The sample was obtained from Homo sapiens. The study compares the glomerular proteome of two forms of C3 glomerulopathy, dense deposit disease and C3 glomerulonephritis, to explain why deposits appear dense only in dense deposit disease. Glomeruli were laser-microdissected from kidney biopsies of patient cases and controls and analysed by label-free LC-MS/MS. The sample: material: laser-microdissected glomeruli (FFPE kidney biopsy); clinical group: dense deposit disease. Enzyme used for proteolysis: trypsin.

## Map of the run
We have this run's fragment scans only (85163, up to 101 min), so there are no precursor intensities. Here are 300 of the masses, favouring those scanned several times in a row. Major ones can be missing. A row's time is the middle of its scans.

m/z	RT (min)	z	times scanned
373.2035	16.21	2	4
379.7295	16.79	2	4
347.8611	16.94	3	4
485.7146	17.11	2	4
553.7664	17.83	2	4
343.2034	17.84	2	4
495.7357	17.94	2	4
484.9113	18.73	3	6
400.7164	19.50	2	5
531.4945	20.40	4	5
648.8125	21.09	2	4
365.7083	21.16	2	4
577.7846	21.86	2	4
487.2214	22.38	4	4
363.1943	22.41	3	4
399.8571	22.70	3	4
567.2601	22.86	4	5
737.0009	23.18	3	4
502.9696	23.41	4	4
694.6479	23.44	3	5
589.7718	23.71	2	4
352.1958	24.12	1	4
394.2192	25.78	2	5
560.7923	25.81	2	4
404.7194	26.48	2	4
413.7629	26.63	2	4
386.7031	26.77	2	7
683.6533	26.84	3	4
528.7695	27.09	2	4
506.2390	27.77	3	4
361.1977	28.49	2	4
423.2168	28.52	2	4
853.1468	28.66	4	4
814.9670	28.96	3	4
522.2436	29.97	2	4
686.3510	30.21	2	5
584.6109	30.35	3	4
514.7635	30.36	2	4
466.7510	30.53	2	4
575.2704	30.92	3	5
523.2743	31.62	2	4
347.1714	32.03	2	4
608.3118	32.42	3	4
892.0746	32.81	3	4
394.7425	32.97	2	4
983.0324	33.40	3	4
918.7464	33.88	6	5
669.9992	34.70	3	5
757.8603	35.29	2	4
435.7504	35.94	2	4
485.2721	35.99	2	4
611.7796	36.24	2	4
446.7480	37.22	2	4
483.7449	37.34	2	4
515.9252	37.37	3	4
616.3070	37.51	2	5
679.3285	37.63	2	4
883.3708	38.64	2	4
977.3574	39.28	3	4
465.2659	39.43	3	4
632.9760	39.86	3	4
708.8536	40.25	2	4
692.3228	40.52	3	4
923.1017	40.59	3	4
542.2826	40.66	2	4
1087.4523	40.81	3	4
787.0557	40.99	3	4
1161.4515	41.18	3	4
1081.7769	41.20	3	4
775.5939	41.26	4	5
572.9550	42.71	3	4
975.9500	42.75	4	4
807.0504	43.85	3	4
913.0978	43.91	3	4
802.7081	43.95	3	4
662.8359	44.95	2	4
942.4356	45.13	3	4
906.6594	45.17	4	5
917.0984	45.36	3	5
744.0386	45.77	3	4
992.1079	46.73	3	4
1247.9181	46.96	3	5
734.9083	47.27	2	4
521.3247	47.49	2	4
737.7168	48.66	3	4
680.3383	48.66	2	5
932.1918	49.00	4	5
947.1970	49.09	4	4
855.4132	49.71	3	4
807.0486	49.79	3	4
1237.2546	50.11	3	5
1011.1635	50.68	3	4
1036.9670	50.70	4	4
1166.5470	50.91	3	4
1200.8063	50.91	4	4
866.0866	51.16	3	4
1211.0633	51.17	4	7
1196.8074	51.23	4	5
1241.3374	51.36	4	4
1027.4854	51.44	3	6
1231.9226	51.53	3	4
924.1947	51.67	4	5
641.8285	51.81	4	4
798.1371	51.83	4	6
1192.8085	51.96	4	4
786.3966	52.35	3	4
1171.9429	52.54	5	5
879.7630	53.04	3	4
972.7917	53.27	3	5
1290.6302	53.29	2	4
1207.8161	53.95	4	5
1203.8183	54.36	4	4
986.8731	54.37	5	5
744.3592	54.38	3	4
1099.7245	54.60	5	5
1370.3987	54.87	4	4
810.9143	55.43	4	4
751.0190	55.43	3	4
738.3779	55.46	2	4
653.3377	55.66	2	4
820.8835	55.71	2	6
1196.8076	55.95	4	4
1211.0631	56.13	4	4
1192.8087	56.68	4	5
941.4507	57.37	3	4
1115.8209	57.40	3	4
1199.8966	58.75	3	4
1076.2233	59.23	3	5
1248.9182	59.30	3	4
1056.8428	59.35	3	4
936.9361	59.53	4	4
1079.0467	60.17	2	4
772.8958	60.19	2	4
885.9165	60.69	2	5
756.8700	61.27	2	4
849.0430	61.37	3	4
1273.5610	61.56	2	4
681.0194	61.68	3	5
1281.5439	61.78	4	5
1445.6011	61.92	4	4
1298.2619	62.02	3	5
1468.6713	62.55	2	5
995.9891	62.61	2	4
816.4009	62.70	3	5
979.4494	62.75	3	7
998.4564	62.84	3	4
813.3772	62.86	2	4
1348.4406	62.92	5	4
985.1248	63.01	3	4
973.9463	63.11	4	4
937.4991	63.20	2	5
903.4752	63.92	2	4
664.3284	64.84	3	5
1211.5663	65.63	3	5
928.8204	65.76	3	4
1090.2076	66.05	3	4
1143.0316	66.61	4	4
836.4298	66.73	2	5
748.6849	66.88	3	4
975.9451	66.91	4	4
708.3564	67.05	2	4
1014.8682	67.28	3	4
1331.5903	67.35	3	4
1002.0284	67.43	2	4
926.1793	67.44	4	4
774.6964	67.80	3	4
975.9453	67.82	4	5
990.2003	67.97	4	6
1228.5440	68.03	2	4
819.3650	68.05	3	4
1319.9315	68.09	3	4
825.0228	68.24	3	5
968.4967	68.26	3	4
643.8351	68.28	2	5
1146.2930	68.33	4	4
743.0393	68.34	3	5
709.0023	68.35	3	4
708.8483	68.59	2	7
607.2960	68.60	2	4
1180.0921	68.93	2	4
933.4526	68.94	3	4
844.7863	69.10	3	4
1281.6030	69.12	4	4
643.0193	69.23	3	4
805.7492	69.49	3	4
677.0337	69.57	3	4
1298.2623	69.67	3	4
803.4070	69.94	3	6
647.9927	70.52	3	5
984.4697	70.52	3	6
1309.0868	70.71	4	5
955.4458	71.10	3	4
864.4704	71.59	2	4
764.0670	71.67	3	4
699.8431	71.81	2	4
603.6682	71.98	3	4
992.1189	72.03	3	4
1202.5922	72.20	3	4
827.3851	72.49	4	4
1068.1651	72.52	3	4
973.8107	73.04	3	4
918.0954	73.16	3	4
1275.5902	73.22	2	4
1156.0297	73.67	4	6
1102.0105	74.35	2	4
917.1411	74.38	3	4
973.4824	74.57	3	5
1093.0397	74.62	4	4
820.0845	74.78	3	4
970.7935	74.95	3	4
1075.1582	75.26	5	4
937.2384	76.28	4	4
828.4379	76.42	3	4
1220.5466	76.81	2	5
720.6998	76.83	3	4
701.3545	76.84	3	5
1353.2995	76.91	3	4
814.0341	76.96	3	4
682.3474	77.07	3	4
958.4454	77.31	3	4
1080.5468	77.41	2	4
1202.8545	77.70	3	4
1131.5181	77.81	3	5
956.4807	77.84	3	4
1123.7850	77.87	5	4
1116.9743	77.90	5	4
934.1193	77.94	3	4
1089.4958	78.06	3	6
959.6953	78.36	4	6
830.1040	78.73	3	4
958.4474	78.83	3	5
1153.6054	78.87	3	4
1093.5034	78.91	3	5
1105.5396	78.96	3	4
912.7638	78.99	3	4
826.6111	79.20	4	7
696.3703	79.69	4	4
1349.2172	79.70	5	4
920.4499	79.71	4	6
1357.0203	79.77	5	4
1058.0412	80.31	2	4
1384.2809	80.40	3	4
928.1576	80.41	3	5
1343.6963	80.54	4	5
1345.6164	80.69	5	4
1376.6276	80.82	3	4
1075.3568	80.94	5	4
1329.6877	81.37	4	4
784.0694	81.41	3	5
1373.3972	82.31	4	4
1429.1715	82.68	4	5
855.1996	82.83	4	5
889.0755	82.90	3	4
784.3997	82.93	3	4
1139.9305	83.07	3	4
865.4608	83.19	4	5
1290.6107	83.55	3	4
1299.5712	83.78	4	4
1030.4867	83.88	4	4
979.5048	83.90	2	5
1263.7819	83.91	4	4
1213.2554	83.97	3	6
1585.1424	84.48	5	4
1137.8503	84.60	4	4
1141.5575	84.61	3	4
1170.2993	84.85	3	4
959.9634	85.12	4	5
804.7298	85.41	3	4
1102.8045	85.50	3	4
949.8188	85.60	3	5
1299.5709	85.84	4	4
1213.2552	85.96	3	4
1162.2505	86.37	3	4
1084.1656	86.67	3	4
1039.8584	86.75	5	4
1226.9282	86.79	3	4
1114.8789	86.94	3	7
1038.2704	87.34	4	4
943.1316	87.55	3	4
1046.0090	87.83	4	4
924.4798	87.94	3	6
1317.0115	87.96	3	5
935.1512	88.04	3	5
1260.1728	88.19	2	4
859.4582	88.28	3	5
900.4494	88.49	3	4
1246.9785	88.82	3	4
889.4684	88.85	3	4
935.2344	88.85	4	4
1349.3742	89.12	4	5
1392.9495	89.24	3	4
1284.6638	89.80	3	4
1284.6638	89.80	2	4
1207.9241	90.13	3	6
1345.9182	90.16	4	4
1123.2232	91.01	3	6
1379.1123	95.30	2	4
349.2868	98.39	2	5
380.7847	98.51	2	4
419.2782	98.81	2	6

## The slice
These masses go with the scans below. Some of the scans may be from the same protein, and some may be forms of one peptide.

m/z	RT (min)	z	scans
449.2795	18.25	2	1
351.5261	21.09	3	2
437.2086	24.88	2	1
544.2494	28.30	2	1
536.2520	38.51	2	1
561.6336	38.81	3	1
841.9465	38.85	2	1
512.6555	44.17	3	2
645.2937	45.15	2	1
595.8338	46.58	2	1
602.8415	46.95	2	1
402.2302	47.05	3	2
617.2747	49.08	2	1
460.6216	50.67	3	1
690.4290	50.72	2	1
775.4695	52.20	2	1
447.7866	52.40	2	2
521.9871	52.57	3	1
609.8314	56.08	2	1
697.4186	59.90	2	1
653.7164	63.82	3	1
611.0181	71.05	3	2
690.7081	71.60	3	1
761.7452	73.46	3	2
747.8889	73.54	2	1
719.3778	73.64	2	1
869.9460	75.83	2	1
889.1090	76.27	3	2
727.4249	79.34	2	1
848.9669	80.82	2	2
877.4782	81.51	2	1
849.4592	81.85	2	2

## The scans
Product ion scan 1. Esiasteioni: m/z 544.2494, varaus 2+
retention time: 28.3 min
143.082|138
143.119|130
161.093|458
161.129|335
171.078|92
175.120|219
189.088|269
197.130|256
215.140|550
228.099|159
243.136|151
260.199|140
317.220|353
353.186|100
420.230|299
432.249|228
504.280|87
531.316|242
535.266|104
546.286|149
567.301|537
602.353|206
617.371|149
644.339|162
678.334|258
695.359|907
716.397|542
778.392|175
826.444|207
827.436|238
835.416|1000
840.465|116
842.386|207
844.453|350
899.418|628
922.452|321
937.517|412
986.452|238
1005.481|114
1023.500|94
Explained peaks: y3 = 420.23; y4 = 567.30; y5 = 695.36; y6 = 842.39; y7 = 899.42; y8 = 986.45; b2 = 189.09; y5-17 = 678.33; y6-64 = 778.39; y7-64 = 835.42; y8-64 = 922.45; b2-18 = 171.08; b3-18 = 228.10; a2 = 161.09
Best candidate: TSGM(+15.99)QFC(+71.04)VK, 0.55
Source protein: Complement C5 (C5, P01031), if the peptide is right

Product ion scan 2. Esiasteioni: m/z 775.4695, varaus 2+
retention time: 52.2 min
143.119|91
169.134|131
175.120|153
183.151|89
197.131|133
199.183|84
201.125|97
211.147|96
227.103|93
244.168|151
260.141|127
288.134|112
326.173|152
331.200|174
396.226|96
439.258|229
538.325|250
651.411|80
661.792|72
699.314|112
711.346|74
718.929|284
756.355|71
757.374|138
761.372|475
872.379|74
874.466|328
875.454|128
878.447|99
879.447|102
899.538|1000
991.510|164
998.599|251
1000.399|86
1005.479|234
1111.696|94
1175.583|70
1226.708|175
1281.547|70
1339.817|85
Explained peaks: y1 = 175.12; y7 = 899.54; y8 = 998.60; y9 = 1111.70; y10 = 1226.71; y11 = 1339.82; y12^2 = 718.93; b2 = 211.15; b4 = 439.26; b6 = 651.41; a2 = 183.15; int(PLD) = 326.17; int(PLDLV) = 538.33
Best candidate: IPLDLVPKTEIK(+27.99)R, 0.60; alternatively IPLDLVPK(+27.99)TEIKR, 0.25
Source protein: Complement C5 (C5, P01031)

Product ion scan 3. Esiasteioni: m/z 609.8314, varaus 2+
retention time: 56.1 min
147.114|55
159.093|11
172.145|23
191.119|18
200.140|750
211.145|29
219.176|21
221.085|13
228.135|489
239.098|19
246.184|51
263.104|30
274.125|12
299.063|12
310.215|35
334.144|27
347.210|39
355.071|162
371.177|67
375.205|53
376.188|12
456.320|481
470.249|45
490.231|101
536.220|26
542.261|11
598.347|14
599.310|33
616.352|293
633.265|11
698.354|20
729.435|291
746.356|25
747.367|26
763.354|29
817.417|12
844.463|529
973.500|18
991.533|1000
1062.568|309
Explained peaks: y1 = 147.11; y2 = 246.18; y4 = 456.32; y5 = 616.35; y6 = 729.44; y7 = 844.46; y8 = 991.53; y9 = 1062.57; b2 = 228.14; b3 = 375.21; b4 = 490.23; b6 = 763.35; a2 = 200.14; a3 = 347.21; int(PL) = 211.15; int(FD) = 263.10; int(IC(+57.02)) = 274.13; int(PLV) = 310.22; int(AFD) = 334.14; int(IC(+57.02)P) = 371.18; int(FDI) = 376.19; int(C(+57.02)PLV) = 470.25; int(FDIC(+57.02)) = 536.22
Best candidate: K(+27.99)AFDIC(+57.02)PLVK, 0.90
Source protein: Complement C5 (C5, P01031)

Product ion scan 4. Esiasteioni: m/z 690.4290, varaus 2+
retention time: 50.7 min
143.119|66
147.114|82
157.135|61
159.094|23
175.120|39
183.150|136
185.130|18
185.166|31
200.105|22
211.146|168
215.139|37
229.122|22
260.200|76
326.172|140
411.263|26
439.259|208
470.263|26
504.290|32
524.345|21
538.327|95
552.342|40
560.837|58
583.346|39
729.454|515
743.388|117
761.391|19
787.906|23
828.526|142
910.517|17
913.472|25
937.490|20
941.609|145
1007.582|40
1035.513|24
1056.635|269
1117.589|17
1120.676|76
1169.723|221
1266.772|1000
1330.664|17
Explained peaks: y1 = 147.11; y2 = 260.20; y6 = 729.45; y7 = 828.53; y8 = 941.61; y9 = 1056.64; y10 = 1169.72; y11 = 1266.77; b2 = 211.15; b4 = 439.26; b5 = 552.34; b10 = 1120.68; b10^2 = 560.84; a2 = 183.15; a4 = 411.26; a5 = 524.35; int(LD) = 229.12; int(PLD) = 326.17; int(PK(+14.02)TE) = 470.26; int(PLDLV) = 538.33; int(PK(+14.02)TEI) = 583.35
Best candidate: IPLDLVPK(+14.02)TEIK, 0.70; alternatively IPLDLVPKTE(+14.02)IK, 0.15
Source protein: Complement C5 (C5, P01031)

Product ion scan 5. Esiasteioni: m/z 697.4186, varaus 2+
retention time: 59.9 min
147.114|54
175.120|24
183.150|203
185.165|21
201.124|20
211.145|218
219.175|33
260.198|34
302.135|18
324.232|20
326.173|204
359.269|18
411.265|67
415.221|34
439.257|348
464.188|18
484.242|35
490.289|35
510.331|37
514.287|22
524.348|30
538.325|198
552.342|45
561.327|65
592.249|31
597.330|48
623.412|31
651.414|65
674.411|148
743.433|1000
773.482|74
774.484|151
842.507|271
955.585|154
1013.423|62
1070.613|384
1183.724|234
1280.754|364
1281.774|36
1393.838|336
Explained peaks: y1 = 147.11; y2 = 260.20; y4 = 490.29; y6 = 743.43; y7 = 842.51; y8 = 955.59; y9 = 1070.61; y11 = 1280.75; b2 = 211.15; b3 = 324.23; b4 = 439.26; b5 = 552.34; b6 = 651.41; a2 = 183.15; a4 = 411.27; a5 = 524.35; a6 = 623.41; precursor = 1393.84; int(PLD) = 326.17; int(PK(+27.99)TE) = 484.24; int(PLDLV) = 538.33; int(PK(+27.99)TEI) = 597.33
Best candidate: IPLDLVPK(+27.99)TEIK, 0.90
Source protein: Complement C5 (C5, P01031)

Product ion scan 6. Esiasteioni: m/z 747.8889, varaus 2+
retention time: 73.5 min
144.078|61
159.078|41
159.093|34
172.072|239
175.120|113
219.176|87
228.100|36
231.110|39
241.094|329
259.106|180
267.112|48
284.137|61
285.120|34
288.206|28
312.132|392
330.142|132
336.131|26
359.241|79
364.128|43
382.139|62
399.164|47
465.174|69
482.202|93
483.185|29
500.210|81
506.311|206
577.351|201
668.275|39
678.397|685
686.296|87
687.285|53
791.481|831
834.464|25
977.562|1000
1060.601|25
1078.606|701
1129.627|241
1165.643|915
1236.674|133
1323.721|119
Explained peaks: y1 = 175.12; y2 = 288.21; y3 = 359.24; y4 = 506.31; y5 = 577.35; y6 = 678.40; y7 = 791.48; y8 = 977.56; y9 = 1078.61; y10 = 1165.64; y11 = 1236.67; y12 = 1323.72; b2 = 172.07; b3 = 259.11; b4 = 330.14; y9-18 = 1060.60; b3-18 = 241.09; b4-18 = 312.13; b5-18 = 399.16; b6-18 = 500.21; b7-18 = 686.30; a2 = 144.08; a3 = 231.11; int(SA) = 159.08; Imm-W = 159.09
Best candidate: (+57.02)-GGSASTWLTAFALR, 0.70
Source protein: Complement C5 (C5, P01031), if the peptide is right

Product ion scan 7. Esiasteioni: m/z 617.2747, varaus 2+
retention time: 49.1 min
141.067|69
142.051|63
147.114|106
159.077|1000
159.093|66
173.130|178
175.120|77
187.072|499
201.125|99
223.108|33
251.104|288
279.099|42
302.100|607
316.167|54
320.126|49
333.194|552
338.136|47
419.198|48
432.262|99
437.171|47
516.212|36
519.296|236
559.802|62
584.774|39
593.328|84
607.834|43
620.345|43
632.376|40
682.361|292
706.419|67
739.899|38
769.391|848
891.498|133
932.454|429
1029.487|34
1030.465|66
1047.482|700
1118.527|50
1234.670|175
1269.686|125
Explained peaks: y1 = 147.11; y2 = 333.19; y3 = 432.26; y4 = 519.30; y5 = 682.36; y6 = 769.39; y7 = 932.45; y8 = 1047.48; y9 = 1118.53; b2 = 187.07; b3 = 302.10; y2-17 = 316.17; y8-17 = 1030.47; a2 = 159.08; int(YS-28) = 223.11; int(YS) = 251.10; int(DY) = 279.10; int(SYS-18) = 320.13; int(SYS) = 338.14; int(ADYS) = 437.17; Imm-W = 159.09
Best candidate: N(+0.98)ADYSYSVWK, 0.98
Source protein: Complement C5 (C5, P01031)

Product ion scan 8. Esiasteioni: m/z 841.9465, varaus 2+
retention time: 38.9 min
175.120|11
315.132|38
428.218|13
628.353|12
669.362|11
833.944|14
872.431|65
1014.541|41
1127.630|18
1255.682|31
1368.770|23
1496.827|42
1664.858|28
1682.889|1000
Explained peaks: y1 = 175.12; y7 = 872.43; y8 = 1014.54; y9 = 1127.63; y10 = 1255.68; y10^2 = 628.35; y11 = 1368.77; y12 = 1496.83; b3 = 315.13; b4 = 428.22; b6 = 669.36; precursor = 1682.89
Best candidate: GEQIQLK(+14.02)GTVYNYR, 0.90
Source protein: Complement C5 (C5, P01031)

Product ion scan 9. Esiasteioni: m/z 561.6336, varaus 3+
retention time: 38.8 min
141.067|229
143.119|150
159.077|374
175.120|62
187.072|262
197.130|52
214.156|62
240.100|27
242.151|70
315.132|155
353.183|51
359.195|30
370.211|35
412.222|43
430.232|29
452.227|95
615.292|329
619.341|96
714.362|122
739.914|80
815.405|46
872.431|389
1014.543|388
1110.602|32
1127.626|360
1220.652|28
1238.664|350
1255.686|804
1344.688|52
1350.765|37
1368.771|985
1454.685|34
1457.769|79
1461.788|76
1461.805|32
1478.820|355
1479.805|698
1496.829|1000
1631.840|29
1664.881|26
Same neutral mass as scan 8, in a different charge state and at about the same time. Shared peaks include scan 8's b3, y1, y7, y8, y9, y10, y11 and y12.
Explained peaks: y1 = 175.12; y3 = 452.23; y4 = 615.29; y5 = 714.36; y6 = 815.41; y7 = 872.43; y8 = 1014.54; y9 = 1127.63; y10 = 1255.69; y11 = 1368.77; y12 = 1496.83; b2 = 187.07; b3 = 315.13; y9-17 = 1110.60; y10-17 = 1238.66; y10-18^2 = 619.34; y11-18 = 1350.77; y12-18 = 1478.82; y12-17 = 1479.81; y12-18^2 = 739.91; a2 = 159.08; int(QI-28) = 214.16; int(QI) = 242.15; int(QIQ) = 370.21
Best candidate: GEQIQLK(+14.02)GTVYNYR, 0.90
Source protein: Complement C5 (C5, P01031)

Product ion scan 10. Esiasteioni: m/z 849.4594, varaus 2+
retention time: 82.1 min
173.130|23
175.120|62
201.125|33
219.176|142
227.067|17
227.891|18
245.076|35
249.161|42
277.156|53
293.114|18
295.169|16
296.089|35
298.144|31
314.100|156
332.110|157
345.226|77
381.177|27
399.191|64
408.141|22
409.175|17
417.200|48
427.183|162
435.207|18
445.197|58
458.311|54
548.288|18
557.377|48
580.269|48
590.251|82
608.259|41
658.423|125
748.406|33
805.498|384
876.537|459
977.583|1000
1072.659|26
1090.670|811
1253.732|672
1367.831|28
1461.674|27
Explained peaks: y1 = 175.12; y3 = 345.23; y4 = 458.31; y5 = 557.38; y6 = 658.42; y7 = 805.50; y8 = 876.54; y9 = 977.58; y10 = 1090.67; y11 = 1253.73; b2 = 245.08; b3 = 332.11; b4 = 445.20; b5 = 608.26; y10-18 = 1072.66; b2-18 = 227.07; b3-18 = 314.10; b4-18 = 427.18; b5-18 = 590.25; a4 = 417.20; a5 = 580.27; int(SL-28) = 173.13; int(SL) = 201.13; int(LY-28) = 249.16; int(LY) = 277.16
Best candidate: EN(+0.98)SLYLTAFTVIGIR, 0.98
Source protein: Complement C5 (C5, P01031)

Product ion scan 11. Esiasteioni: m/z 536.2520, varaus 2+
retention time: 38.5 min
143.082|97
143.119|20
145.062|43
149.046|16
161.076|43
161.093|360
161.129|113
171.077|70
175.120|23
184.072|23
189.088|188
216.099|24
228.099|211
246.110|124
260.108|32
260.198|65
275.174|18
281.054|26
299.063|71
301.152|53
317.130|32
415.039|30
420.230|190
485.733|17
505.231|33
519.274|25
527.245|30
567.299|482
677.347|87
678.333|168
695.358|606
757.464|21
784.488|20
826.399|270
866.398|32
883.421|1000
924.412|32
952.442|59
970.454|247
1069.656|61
Explained peaks: y3 = 420.23; y4 = 567.30; y5 = 695.36; y6 = 826.40; y7 = 883.42; y8 = 970.45; y8^2 = 485.73; b2 = 189.09; b3 = 246.11; y5-17 = 678.33; y7-17 = 866.40; y8-18 = 952.44; b2-18 = 171.08; b3-18 = 228.10; a2 = 161.09; precursor-18^2 = 527.25; int(SG) = 145.06; int(MQ) = 260.11; int(GMQ) = 317.13
Best candidate: TSGMQFC(+71.04)VK, 0.75
Source protein: Complement C5 (C5, P01031), if the peptide is right

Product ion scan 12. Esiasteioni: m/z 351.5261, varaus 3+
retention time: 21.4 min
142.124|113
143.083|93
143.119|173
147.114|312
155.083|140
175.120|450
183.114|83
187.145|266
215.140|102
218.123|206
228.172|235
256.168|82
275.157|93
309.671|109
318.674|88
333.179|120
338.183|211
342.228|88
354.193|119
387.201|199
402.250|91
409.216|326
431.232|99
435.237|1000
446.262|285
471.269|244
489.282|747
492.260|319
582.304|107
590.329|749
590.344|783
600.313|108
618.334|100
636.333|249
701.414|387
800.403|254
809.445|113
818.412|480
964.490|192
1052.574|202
Explained peaks: y1 = 175.12; y2 = 338.18; y3 = 435.24; y3^2 = 218.12; y4 = 582.30; b2 = 342.23; b3 = 471.27; b4 = 618.33; b4^2 = 309.67; a4 = 590.34; precursor = 1052.57
Best candidate: RK(+57.02)EFPYR, 0.50; alternatively (+57.02)-RKEFPYR, 0.15
Source protein: Complement C5 (C5, P01031), if the peptide is right

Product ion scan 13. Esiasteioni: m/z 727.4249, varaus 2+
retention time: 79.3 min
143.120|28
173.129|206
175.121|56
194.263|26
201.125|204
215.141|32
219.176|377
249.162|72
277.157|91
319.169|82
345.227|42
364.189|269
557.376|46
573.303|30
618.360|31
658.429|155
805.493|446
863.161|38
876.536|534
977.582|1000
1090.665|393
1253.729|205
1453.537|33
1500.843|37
Compared with scan 10, the neutral mass is about 244.07 Da lighter. Shared peaks include that scan's y3, y5, y6, y7, y8, y9, y10 and y11. Shifted by that mass: scan 10's b4 to 201.13 (b2 here), b5 to 364.19 (b3 here).
Explained peaks: y1 = 175.12; y3 = 345.23; y5 = 557.38; y6 = 658.43; y7 = 805.49; y8 = 876.54; y9 = 977.58; y10 = 1090.67; y11 = 1253.73; b2 = 201.13; b3 = 364.19; y11-18^2 = 618.36; a2 = 173.13; int(LT) = 215.14; int(LY-28) = 249.16; int(LY) = 277.16
Best candidate: SLYLTAFTVIGIR, 0.99
Source protein: Complement C5 (C5, P01031)

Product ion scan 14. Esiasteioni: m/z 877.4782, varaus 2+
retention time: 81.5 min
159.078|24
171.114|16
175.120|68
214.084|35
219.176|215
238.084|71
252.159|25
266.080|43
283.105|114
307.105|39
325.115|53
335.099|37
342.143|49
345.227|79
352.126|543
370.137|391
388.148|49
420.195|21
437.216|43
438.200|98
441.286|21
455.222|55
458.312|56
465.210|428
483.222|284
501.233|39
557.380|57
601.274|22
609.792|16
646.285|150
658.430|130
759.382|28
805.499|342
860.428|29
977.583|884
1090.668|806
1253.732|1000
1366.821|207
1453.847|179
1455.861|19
Explained peaks: y1 = 175.12; y3 = 345.23; y4 = 458.31; y5 = 557.38; y6 = 658.43; y7 = 805.50; y9 = 977.58; y10 = 1090.67; y11 = 1253.73; y12 = 1366.82; y13 = 1453.85; b3 = 388.15; b4 = 501.23; y4-17 = 441.29; b2-18 = 283.11; b3-18 = 370.14; b4-18 = 483.22; b5-18 = 646.29; b7-18 = 860.43; a1 = 159.08; int(IG) = 171.11
Best candidate: (+57.02)-ENSLYLTAFTVIGIR, 0.40; alternatively E(+57.02)NSLYLTAFTVIGIR, 0.20
Source protein: Complement C5 (C5, P01031), if the peptide is right

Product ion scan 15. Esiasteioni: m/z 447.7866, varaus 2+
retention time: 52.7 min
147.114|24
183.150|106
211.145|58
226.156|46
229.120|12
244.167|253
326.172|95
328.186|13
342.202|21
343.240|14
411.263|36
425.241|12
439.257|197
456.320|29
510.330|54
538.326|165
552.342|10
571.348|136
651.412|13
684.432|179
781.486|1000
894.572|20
Compared with scan 5, the neutral mass is about 499.26 Da lighter. Shared peaks include that scan's b2, b4, b5, b6 and y1. Moved by the same mass: scan 5's y6 to 244.17 (y2 here), y7 to 343.24 (y3 here), y8 to 456.32 (y4 here), y9 to 571.35 (y5 here), y11 to 781.49 (y7 here).
Explained peaks: y1 = 147.11; y2 = 244.17; y3 = 343.24; y4 = 456.32; y5 = 571.35; y6 = 684.43; y7 = 781.49; b2 = 211.15; b4 = 439.26; b5 = 552.34; b6 = 651.41; y2-18 = 226.16; a2 = 183.15; a4 = 411.26; precursor = 894.57; int(LD) = 229.12; int(PLD) = 326.17; int(DLV) = 328.19; int(LDL) = 342.20; int(DLVP) = 425.24; int(PLDLV) = 538.33
Best candidate: IPLDLVPK, 0.99
Source protein: Complement C5 (C5, P01031)

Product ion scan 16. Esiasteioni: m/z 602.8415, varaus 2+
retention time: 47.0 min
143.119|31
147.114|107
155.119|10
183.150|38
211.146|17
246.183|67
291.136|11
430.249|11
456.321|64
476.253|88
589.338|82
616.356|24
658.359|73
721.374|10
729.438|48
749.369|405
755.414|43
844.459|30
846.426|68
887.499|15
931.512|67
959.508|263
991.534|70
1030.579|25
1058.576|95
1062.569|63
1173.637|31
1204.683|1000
Compared with scan 3, the neutral mass is about 13.98 Da lighter. Shared peaks include scan 3's y1, y2, y4, y5, y6, y7, y8 and y9. Shifted by that mass: that scan's b4 to 476.25, b6 to 749.37.
Explained peaks: y1 = 147.11; y2 = 246.18; y4 = 456.32; y5 = 616.36; y6 = 729.44; y7 = 844.46; y8 = 991.53; y9 = 1062.57; b4 = 476.25; b5 = 589.34; b6 = 749.37; b7 = 846.43; b8 = 959.51; b9 = 1058.58; a6 = 721.37; a8 = 931.51; a9 = 1030.58; precursor = 1204.68; int(PL-28) = 183.15; int(PL) = 211.15
Best candidate: K(+14.02)AFDIC(+57.02)PLVK, 0.90
Source protein: Complement C5 (C5, P01031)

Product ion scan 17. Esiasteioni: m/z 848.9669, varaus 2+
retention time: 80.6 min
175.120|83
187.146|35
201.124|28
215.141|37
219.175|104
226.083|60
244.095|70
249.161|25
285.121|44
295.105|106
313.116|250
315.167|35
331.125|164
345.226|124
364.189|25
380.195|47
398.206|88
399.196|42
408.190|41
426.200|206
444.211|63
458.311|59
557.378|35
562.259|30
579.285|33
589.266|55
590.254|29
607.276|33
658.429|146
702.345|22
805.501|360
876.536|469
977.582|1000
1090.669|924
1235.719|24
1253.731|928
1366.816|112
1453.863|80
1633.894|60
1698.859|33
Relative to scan 10, this peptide measures about 0.98 Da lighter. The peaks in common include scan 10's y4, y5, y6, y7, y8, y9, y10 and y11. Moved by the same mass: scan 10's b2 to 244.10, b3 to 331.13, b4 to 444.21, b5 to 607.28.
Explained peaks: y1 = 175.12; y3 = 345.23; y4 = 458.31; y5 = 557.38; y6 = 658.43; y7 = 805.50; y8 = 876.54; y9 = 977.58; y10 = 1090.67; y11 = 1253.73; y12 = 1366.82; y13 = 1453.86; b2 = 244.10; b3 = 331.13; b4 = 444.21; b5 = 607.28; y11-18 = 1235.72; b2-18 = 226.08; b3-18 = 313.12; b4-18 = 426.20; b5-18 = 589.27; b5-17 = 590.25; b6-18 = 702.35; a5 = 579.29; int(LT-28) = 187.15; int(SL) = 201.12; int(LT) = 215.14; int(NSL) = 315.17; int(SLY) = 364.19
Best candidate: ENSLYLTAFTVIGIR, 0.99
Source protein: Complement C5 (C5, P01031)

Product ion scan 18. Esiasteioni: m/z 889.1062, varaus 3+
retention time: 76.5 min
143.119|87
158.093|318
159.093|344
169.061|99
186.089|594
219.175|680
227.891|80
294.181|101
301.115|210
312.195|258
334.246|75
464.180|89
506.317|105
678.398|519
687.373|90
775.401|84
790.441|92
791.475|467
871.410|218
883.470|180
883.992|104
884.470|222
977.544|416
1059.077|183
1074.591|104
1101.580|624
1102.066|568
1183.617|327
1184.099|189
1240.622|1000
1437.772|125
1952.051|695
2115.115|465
Explained peaks: y4 = 506.32; y6 = 678.40; y7 = 791.48; y14 = 1437.77; y15^2 = 790.44; y16^2 = 883.47; y18 = 1952.05; y19 = 2115.12; y20^2 = 1101.58; y22^2 = 1240.62; b2 = 186.09; b3 = 301.12; b4 = 464.18; b2-17 = 169.06; a2 = 158.09; Imm-W = 159.09
Best candidate: NADYSYSVWK(+14.02)GGSASTWLTAFALR, 0.90
Source protein: Complement C5 (C5, P01031)

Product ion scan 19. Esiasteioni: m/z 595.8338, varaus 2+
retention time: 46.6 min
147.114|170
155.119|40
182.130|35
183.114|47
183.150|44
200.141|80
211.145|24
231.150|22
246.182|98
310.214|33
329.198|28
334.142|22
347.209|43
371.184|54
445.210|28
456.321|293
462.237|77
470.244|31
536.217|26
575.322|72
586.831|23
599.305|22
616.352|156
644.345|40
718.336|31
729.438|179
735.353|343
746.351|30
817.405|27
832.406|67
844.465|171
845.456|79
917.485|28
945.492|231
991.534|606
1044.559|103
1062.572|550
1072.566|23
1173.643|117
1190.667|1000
Relative to scan 16, this peptide measures about 14.02 Da lighter. The peaks in common include scan 16's y1, y2, y4, y5, y6, y7, y8 and y9. Shifted by that mass: that scan's b4 to 462.24, b5 to 575.32, b6 to 735.35, b7 to 832.41, b8 to 945.49.
Explained peaks: y1 = 147.11; y2 = 246.18; y4 = 456.32; y5 = 616.35; y6 = 729.44; y7 = 844.47; y8 = 991.53; y9 = 1062.57; b2 = 200.14; b3 = 347.21; b4 = 462.24; b5 = 575.32; b6 = 735.35; b7 = 832.41; b8 = 945.49; b9 = 1044.56; b2-18 = 182.13; b2-17 = 183.11; b3-18 = 329.20; b4-17 = 445.21; precursor-18^2 = 586.83; precursor = 1190.67; int(PL-28) = 183.15; int(PL) = 211.15; int(PLV) = 310.21; int(AFD) = 334.14; int(C(+57.02)PLV) = 470.24; int(FDIC(+57.02)) = 536.22
Best candidate: KAFDIC(+57.02)PLVK, 0.99
Source protein: Complement C5 (C5, P01031)

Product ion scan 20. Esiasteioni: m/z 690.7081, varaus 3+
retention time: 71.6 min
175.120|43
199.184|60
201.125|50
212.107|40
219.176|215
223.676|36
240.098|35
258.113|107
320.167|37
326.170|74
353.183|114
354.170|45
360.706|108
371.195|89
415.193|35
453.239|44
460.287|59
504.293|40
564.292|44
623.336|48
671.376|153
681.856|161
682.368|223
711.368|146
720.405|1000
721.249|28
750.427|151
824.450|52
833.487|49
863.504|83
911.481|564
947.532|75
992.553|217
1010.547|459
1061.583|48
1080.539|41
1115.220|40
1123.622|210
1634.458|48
Explained peaks: y1 = 175.12; y4 = 460.29; y6 = 720.41; y6^2 = 360.71; y7 = 833.49; y8 = 947.53; b6 = 750.43; b7 = 863.50; b8 = 992.55
Best candidate: VFK(+14.02)DVFLEMNIPYSVVR, 0.70; alternatively VFKD(+14.02)VFLEMNIPYSVVR, 0.10
Source protein: Complement C5 (C5, P01031)

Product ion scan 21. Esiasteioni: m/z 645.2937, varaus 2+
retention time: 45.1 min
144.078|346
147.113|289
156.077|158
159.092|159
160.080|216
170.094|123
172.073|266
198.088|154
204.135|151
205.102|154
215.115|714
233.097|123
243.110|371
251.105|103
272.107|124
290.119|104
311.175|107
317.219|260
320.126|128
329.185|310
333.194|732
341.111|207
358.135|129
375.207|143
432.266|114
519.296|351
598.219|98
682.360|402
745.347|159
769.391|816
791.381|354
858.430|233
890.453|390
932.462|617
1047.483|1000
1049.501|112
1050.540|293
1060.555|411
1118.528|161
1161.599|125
Against scan 7, the neutral mass is about 56.04 Da heavier. The peaks in common include scan 7's y2, y3, y4, y5, y6, y7, y8 and y9. Shifted by that mass: scan 7's b2 to 243.11, b3 to 358.14.
Explained peaks: y1 = 147.11; y2 = 333.19; y3 = 432.27; y4 = 519.30; y5 = 682.36; y6 = 769.39; y7 = 932.46; y8 = 1047.48; y9 = 1118.53; b1 = 172.07; b2 = 243.11; b3 = 358.14; b3-17 = 341.11; a1 = 144.08; a2 = 215.12; int(YS) = 251.11; Imm-W = 159.09
Best candidate: (+57.02)-NADYSYSVWK, 0.85
Source protein: Complement C5 (C5, P01031)

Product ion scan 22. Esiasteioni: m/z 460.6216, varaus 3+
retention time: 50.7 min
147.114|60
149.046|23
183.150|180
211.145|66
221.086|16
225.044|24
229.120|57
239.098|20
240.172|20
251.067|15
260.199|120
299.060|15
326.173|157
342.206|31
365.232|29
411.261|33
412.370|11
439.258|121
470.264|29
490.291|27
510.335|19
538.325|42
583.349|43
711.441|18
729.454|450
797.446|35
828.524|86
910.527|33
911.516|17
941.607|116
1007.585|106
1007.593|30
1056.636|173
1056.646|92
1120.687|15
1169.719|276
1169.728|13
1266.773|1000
Against scan 5, this peptide measures about 13.98 Da lighter. Recurring here: scan 5's b2, b4, y1, y2 and y4. Shifted by that mass: scan 5's y6 to 729.45, y7 to 828.52, y8 to 941.61, y9 to 1056.64, y11 to 1266.77.
Explained peaks: y1 = 147.11; y2 = 260.20; y4 = 490.29; y6 = 729.45; y6^2 = 365.23; y7 = 828.52; y8 = 941.61; y9 = 1056.64; y10 = 1169.72; y11 = 1266.77; b2 = 211.15; b4 = 439.26; y6-18 = 711.44; a2 = 183.15; a4 = 411.26; int(LD) = 229.12; int(PK(+14.02)) = 240.17; int(PLD) = 326.17; int(LDL) = 342.21; int(PK(+14.02)TE) = 470.26; int(PLDLV) = 538.33; int(PK(+14.02)TEI) = 583.35
Best candidate: IPLDLVPK(+14.02)TEIK, 0.85
Source protein: Complement C5 (C5, P01031)

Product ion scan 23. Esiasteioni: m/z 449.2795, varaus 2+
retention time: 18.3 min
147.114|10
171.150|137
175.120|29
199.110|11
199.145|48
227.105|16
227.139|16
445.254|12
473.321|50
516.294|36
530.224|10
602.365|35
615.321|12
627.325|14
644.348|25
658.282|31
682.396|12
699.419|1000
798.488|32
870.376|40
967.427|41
Explained peaks: y1 = 175.12; y4 = 473.32; y5 = 602.37; y6 = 699.42; y7 = 798.49; b2 = 199.15; y6-17 = 682.40; a2 = 171.15; int(PE-28) = 199.11; int(PE) = 227.11
Best candidate: VVPEGVK(+14.02)R, 0.85
Source protein: Complement C5 (C5, P01031)

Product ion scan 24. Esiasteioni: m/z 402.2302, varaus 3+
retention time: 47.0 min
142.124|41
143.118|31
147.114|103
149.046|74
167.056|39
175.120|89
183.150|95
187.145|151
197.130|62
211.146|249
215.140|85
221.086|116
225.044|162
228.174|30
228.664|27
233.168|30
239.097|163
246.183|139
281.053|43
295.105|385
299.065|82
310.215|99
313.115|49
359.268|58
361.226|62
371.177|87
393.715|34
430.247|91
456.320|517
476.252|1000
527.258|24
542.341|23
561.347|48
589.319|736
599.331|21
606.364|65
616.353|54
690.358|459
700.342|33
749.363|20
Same neutral mass as scan 16, in a different charge state and at about the same time. Shared peaks include that scan's b4, b6, y1, y2, y4 and y5.
Explained peaks: y1 = 147.11; y2 = 246.18; y3 = 359.27; y4 = 456.32; y4^2 = 228.66; y5 = 616.35; b3 = 361.23; b4 = 476.25; b6 = 749.36; y2-18 = 228.17; y5-17 = 599.33; b2-17 = 197.13; int(PLV) = 310.22; int(IC(+57.02)P) = 371.18
Best candidate: K(+14.02)AFDIC(+57.02)PLVK, 0.90
Source protein: Complement C5 (C5, P01031)

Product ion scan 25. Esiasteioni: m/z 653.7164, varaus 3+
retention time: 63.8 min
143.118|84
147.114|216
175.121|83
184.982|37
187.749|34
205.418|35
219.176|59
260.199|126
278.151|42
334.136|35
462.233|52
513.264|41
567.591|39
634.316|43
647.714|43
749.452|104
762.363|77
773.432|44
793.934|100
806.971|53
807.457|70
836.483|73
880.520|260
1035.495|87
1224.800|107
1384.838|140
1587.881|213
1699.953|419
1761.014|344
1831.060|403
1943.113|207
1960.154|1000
Relative to scan 19, this peptide measures about 768.47 Da heavier. Recurring here: scan 19's b4 and y1. Shifted by that mass: that scan's y4 to 1224.80 (y11 here), y5 to 1384.84 (y12 here), y9 to 1831.06 (y16 here).
Explained peaks: y1 = 147.11; y2 = 260.20; y11 = 1224.80; y12 = 1384.84; y13^2 = 749.45; y14^2 = 806.97; y15^2 = 880.52; y16 = 1831.06; b4 = 462.23; b14^2 = 793.93; b15 = 1699.95; precursor-18^3 = 647.71
Best candidate: KAFDIC(+57.02)PLVK(+14.02)IDTALIK, 0.70; alternatively KAFDIC(+57.02)PLVKID(+14.02)TALIK, 0.10
Source protein: Complement C5 (C5, P01031), if the peptide is right

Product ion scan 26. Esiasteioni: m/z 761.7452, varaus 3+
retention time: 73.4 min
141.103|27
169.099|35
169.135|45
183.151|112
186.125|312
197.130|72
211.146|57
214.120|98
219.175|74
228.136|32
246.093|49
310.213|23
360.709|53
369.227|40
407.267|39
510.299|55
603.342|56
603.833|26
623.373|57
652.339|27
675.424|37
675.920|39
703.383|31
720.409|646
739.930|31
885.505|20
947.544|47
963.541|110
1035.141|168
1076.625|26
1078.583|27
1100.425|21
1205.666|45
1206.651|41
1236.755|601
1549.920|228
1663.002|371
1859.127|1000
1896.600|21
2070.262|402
Explained peaks: y6 = 720.41; y6^2 = 360.71; y8 = 947.54; y9 = 1078.58; b2 = 228.14; b8 = 963.54; b9 = 1076.63; b10 = 1205.67; b10^2 = 603.34; y6-17 = 703.38; y11-17^2 = 652.34
Best candidate: AK(+27.99)VFKDVFLEMNIPYSVVR, 0.25; alternatively (+27.99)-AKVFKDVFLEMNIPYSVVR, 0.10
Source protein: Complement C5 (C5, P01031), if the peptide is right

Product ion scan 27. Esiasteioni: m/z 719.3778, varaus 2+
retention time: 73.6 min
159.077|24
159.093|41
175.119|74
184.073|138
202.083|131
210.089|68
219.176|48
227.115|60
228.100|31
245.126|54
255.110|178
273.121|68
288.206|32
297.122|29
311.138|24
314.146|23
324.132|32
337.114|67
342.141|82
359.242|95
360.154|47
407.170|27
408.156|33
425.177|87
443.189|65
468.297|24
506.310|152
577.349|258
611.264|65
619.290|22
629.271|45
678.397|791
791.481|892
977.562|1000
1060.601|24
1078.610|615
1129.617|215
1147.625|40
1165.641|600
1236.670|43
Relative to scan 18, this peptide measures about 1227.56 Da lighter. Recurring here: that scan's y4, y6 and y7.
Explained peaks: y1 = 175.12; y2 = 288.21; y3 = 359.24; y4 = 506.31; y5 = 577.35; y6 = 678.40; y7 = 791.48; y8 = 977.56; y9 = 1078.61; y10 = 1165.64; y11 = 1236.67; b3 = 202.08; b4 = 273.12; b5 = 360.15; y9-18 = 1060.60; y10-18 = 1147.63; b3-18 = 184.07; b4-18 = 255.11; b5-18 = 342.14; b6-18 = 443.19; b7-18 = 629.27; a4 = 245.13; int(SA) = 159.08; Imm-W = 159.09
Best candidate: GGSASTWLTAFALR, 0.99
Source protein: Complement C5 (C5, P01031)

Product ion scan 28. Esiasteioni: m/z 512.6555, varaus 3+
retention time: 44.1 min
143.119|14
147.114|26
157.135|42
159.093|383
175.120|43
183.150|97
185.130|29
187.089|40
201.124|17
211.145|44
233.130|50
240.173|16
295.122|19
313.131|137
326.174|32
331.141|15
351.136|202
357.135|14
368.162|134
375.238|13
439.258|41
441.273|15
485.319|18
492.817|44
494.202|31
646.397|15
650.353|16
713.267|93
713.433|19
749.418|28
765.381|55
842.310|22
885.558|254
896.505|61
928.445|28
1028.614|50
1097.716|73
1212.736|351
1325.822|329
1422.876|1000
Relative to scan 22, the neutral mass is about 156.10 Da heavier. Recurring here: scan 22's b2 and b4. Shifted by that mass: that scan's y4 to 646.40 (y5 here), y6 to 885.56 (y7 here), y8 to 1097.72 (y9 here), y9 to 1212.74 (y10 here), y10 to 1325.82 (y11 here).
Explained peaks: y1 = 175.12; y5 = 646.40; y7 = 885.56; y8^2 = 492.82; y9 = 1097.72; y10 = 1212.74; y11 = 1325.82; y12 = 1422.88; b2 = 211.15; b4 = 439.26; a2 = 183.15; int(PK(+14.02)) = 240.17; int(PLD) = 326.17; int(LDLV) = 441.27
Best candidate: IPLDLVPK(+14.02)TEIKR, 0.80; alternatively IPLDLVPKTEIK(+14.02)R, 0.05
Source protein: Complement C5 (C5, P01031)

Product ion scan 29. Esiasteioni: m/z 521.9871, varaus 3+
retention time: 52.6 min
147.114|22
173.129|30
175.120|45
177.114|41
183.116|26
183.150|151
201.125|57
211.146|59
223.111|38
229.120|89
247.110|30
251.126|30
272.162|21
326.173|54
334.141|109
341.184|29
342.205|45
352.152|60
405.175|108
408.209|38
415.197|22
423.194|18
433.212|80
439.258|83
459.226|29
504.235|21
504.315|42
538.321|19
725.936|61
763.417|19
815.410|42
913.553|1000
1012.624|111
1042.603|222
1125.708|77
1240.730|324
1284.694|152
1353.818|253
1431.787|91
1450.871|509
Compared with scan 15, the neutral mass is about 669.38 Da heavier. Recurring here: scan 15's b2 and b4. Shifted by that mass: scan 15's y2 to 913.55 (y7 here), y3 to 1012.62 (y8 here), y4 to 1125.71 (y9 here), y5 to 1240.73 (y10 here), y6 to 1353.82 (y11 here).
Explained peaks: y1 = 175.12; y7 = 913.55; y8 = 1012.62; y9 = 1125.71; y10 = 1240.73; y11 = 1353.82; y12 = 1450.87; y12^2 = 725.94; b2 = 211.15; b4 = 439.26; a2 = 183.15; int(LD-28) = 201.13; int(LD) = 229.12; int(K(+42.01)T) = 272.16; int(PLD) = 326.17; int(LDL) = 342.21
Best candidate: IPLDLVPK(+42.01)TEIKR, 0.55; alternatively IPLDLVPKTEIK(+42.01)R, 0.30
Source protein: Complement C5 (C5, P01031)

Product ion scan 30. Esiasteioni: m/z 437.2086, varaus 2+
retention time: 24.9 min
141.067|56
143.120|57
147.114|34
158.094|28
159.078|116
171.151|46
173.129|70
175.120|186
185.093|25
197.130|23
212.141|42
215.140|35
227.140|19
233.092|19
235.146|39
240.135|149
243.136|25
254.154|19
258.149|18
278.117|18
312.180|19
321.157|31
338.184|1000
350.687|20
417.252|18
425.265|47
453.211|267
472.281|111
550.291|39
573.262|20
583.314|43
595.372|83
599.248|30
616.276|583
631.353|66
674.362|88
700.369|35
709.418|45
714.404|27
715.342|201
Explained peaks: y1 = 175.12; y2 = 338.18; y3 = 453.21; y4 = 616.28; y5 = 715.34; b2 = 159.08; b3 = 258.15; y1-17 = 158.09; y2-17 = 321.16; y4-17 = 599.25; b2-18 = 141.07; b3-18 = 240.14
Best candidate: GTVYN(+0.98)YR, 0.99
Source protein: Complement C5 (C5, P01031)

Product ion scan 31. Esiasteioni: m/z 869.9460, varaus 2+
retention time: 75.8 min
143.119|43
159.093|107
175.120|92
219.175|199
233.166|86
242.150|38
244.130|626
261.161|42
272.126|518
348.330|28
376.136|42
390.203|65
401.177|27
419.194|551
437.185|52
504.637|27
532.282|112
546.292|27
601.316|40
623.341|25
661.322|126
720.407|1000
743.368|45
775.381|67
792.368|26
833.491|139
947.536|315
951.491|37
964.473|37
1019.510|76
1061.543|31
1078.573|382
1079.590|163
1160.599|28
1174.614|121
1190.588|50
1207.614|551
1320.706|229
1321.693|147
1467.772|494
Explained peaks: y1 = 175.12; y6 = 720.41; y7 = 833.49; y8 = 947.54; y9 = 1078.57; y10 = 1207.61; y11 = 1320.71; y12 = 1467.77; b2 = 272.13; b3 = 419.19; b4 = 532.28; b5 = 661.32; b6 = 792.37; y9-17 = 1061.54; y10-17 = 1190.59; a2 = 244.13; int(FL-28) = 233.17; int(FL) = 261.16; int(FLE) = 390.20; int(PYSVV) = 546.29
Best candidate: (+57.02)-DVFLEMNIPYSVVR, 0.65
Source protein: Complement C5 (C5, P01031), if the peptide is right

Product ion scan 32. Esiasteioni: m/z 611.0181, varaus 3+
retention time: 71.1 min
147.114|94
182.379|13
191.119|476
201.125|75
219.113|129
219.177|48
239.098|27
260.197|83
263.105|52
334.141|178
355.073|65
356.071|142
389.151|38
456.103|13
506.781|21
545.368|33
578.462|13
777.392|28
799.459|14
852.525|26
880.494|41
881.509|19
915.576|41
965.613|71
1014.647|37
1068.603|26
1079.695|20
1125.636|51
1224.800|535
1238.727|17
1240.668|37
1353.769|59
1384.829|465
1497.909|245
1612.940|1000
Explained peaks: y1 = 147.11; y2 = 260.20; y5 = 545.37; y8 = 915.58; y9 = 1014.65; y11 = 1224.80; y12 = 1384.83; y13 = 1497.91; y14 = 1612.94; y15^2 = 880.49; b2 = 219.11; b3 = 334.14; a2 = 191.12; int(FD) = 263.11; int(DIC(+57.02)) = 389.15
Best candidate: AFDIC(+57.02)PLVK(+14.02)IDTALIK, 0.75; alternatively AFDIC(+57.02)PLVKID(+14.02)TALIK, 0.10
Source protein: Complement C5 (C5, P01031)

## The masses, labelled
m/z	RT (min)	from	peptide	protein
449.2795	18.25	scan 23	VVPEGVK(+14.02)R	C5
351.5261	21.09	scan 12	RK(+57.02)EFPYR (only a guess)	C5, if the peptide is right
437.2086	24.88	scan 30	GTVYN(+0.98)YR	C5
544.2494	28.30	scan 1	TSGM(+15.99)QFC(+71.04)VK (uncertain)	C5, if the peptide is right
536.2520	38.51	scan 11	TSGMQFC(+71.04)VK (uncertain)	C5, if the peptide is right
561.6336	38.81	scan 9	GEQIQLK(+14.02)GTVYNYR	C5
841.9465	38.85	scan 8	GEQIQLK(+14.02)GTVYNYR	C5
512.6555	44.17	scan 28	IPLDLVPK(+14.02)TEIKR (site uncertain)	C5
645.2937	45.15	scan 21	(+57.02)-NADYSYSVWK	C5
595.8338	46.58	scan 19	KAFDIC(+57.02)PLVK	C5
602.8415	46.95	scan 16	K(+14.02)AFDIC(+57.02)PLVK	C5
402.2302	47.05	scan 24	K(+14.02)AFDIC(+57.02)PLVK	C5
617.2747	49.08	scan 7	N(+0.98)ADYSYSVWK	C5
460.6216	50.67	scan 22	IPLDLVPK(+14.02)TEIK	C5
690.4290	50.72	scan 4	IPLDLVPK(+14.02)TEIK (site uncertain)	C5
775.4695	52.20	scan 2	IPLDLVPKTEIK(+27.99)R (site uncertain)	C5
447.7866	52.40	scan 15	IPLDLVPK	C5
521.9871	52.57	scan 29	IPLDLVPK(+42.01)TEIKR (site uncertain)	C5
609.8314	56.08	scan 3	K(+27.99)AFDIC(+57.02)PLVK	C5
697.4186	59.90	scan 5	IPLDLVPK(+27.99)TEIK	C5
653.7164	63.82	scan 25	KAFDIC(+57.02)PLVK(+14.02)IDTALIK (uncertain)	C5, if the peptide is right
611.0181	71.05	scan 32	AFDIC(+57.02)PLVK(+14.02)IDTALIK (site uncertain)	C5
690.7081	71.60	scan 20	VFK(+14.02)DVFLEMNIPYSVVR (site uncertain)	C5
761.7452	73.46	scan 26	AK(+27.99)VFKDVFLEMNIPYSVVR (only a guess)	C5, if the peptide is right
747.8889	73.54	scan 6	(+57.02)-GGSASTWLTAFALR (uncertain)	C5, if the peptide is right
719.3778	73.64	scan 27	GGSASTWLTAFALR	C5
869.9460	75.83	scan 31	(+57.02)-DVFLEMNIPYSVVR (uncertain)	C5, if the peptide is right
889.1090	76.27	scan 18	NADYSYSVWK(+14.02)GGSASTWLTAFALR	C5
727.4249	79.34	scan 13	SLYLTAFTVIGIR	C5
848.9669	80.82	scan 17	ENSLYLTAFTVIGIR	C5
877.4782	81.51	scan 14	(+57.02)-ENSLYLTAFTVIGIR (only a guess)	C5, if the peptide is right
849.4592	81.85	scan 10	EN(+0.98)SLYLTAFTVIGIR	C5

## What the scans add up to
- Scans 2, 3, 4, 5, 7, 8, 9, 10, 13, 15, 16, 17, 18, 19, 20, 21, 22, 23, 24, 27, 28, 29, 30 and 32: 14 peptides of Complement C5 (C5, P01031). These scans cover residues 819-849, 929-936, 963-975, 1061-1084 and 1139-1170 of its 1676 residues. Scans 1, 6, 11, 12, 14, 25, 26 and 31 may belong here too.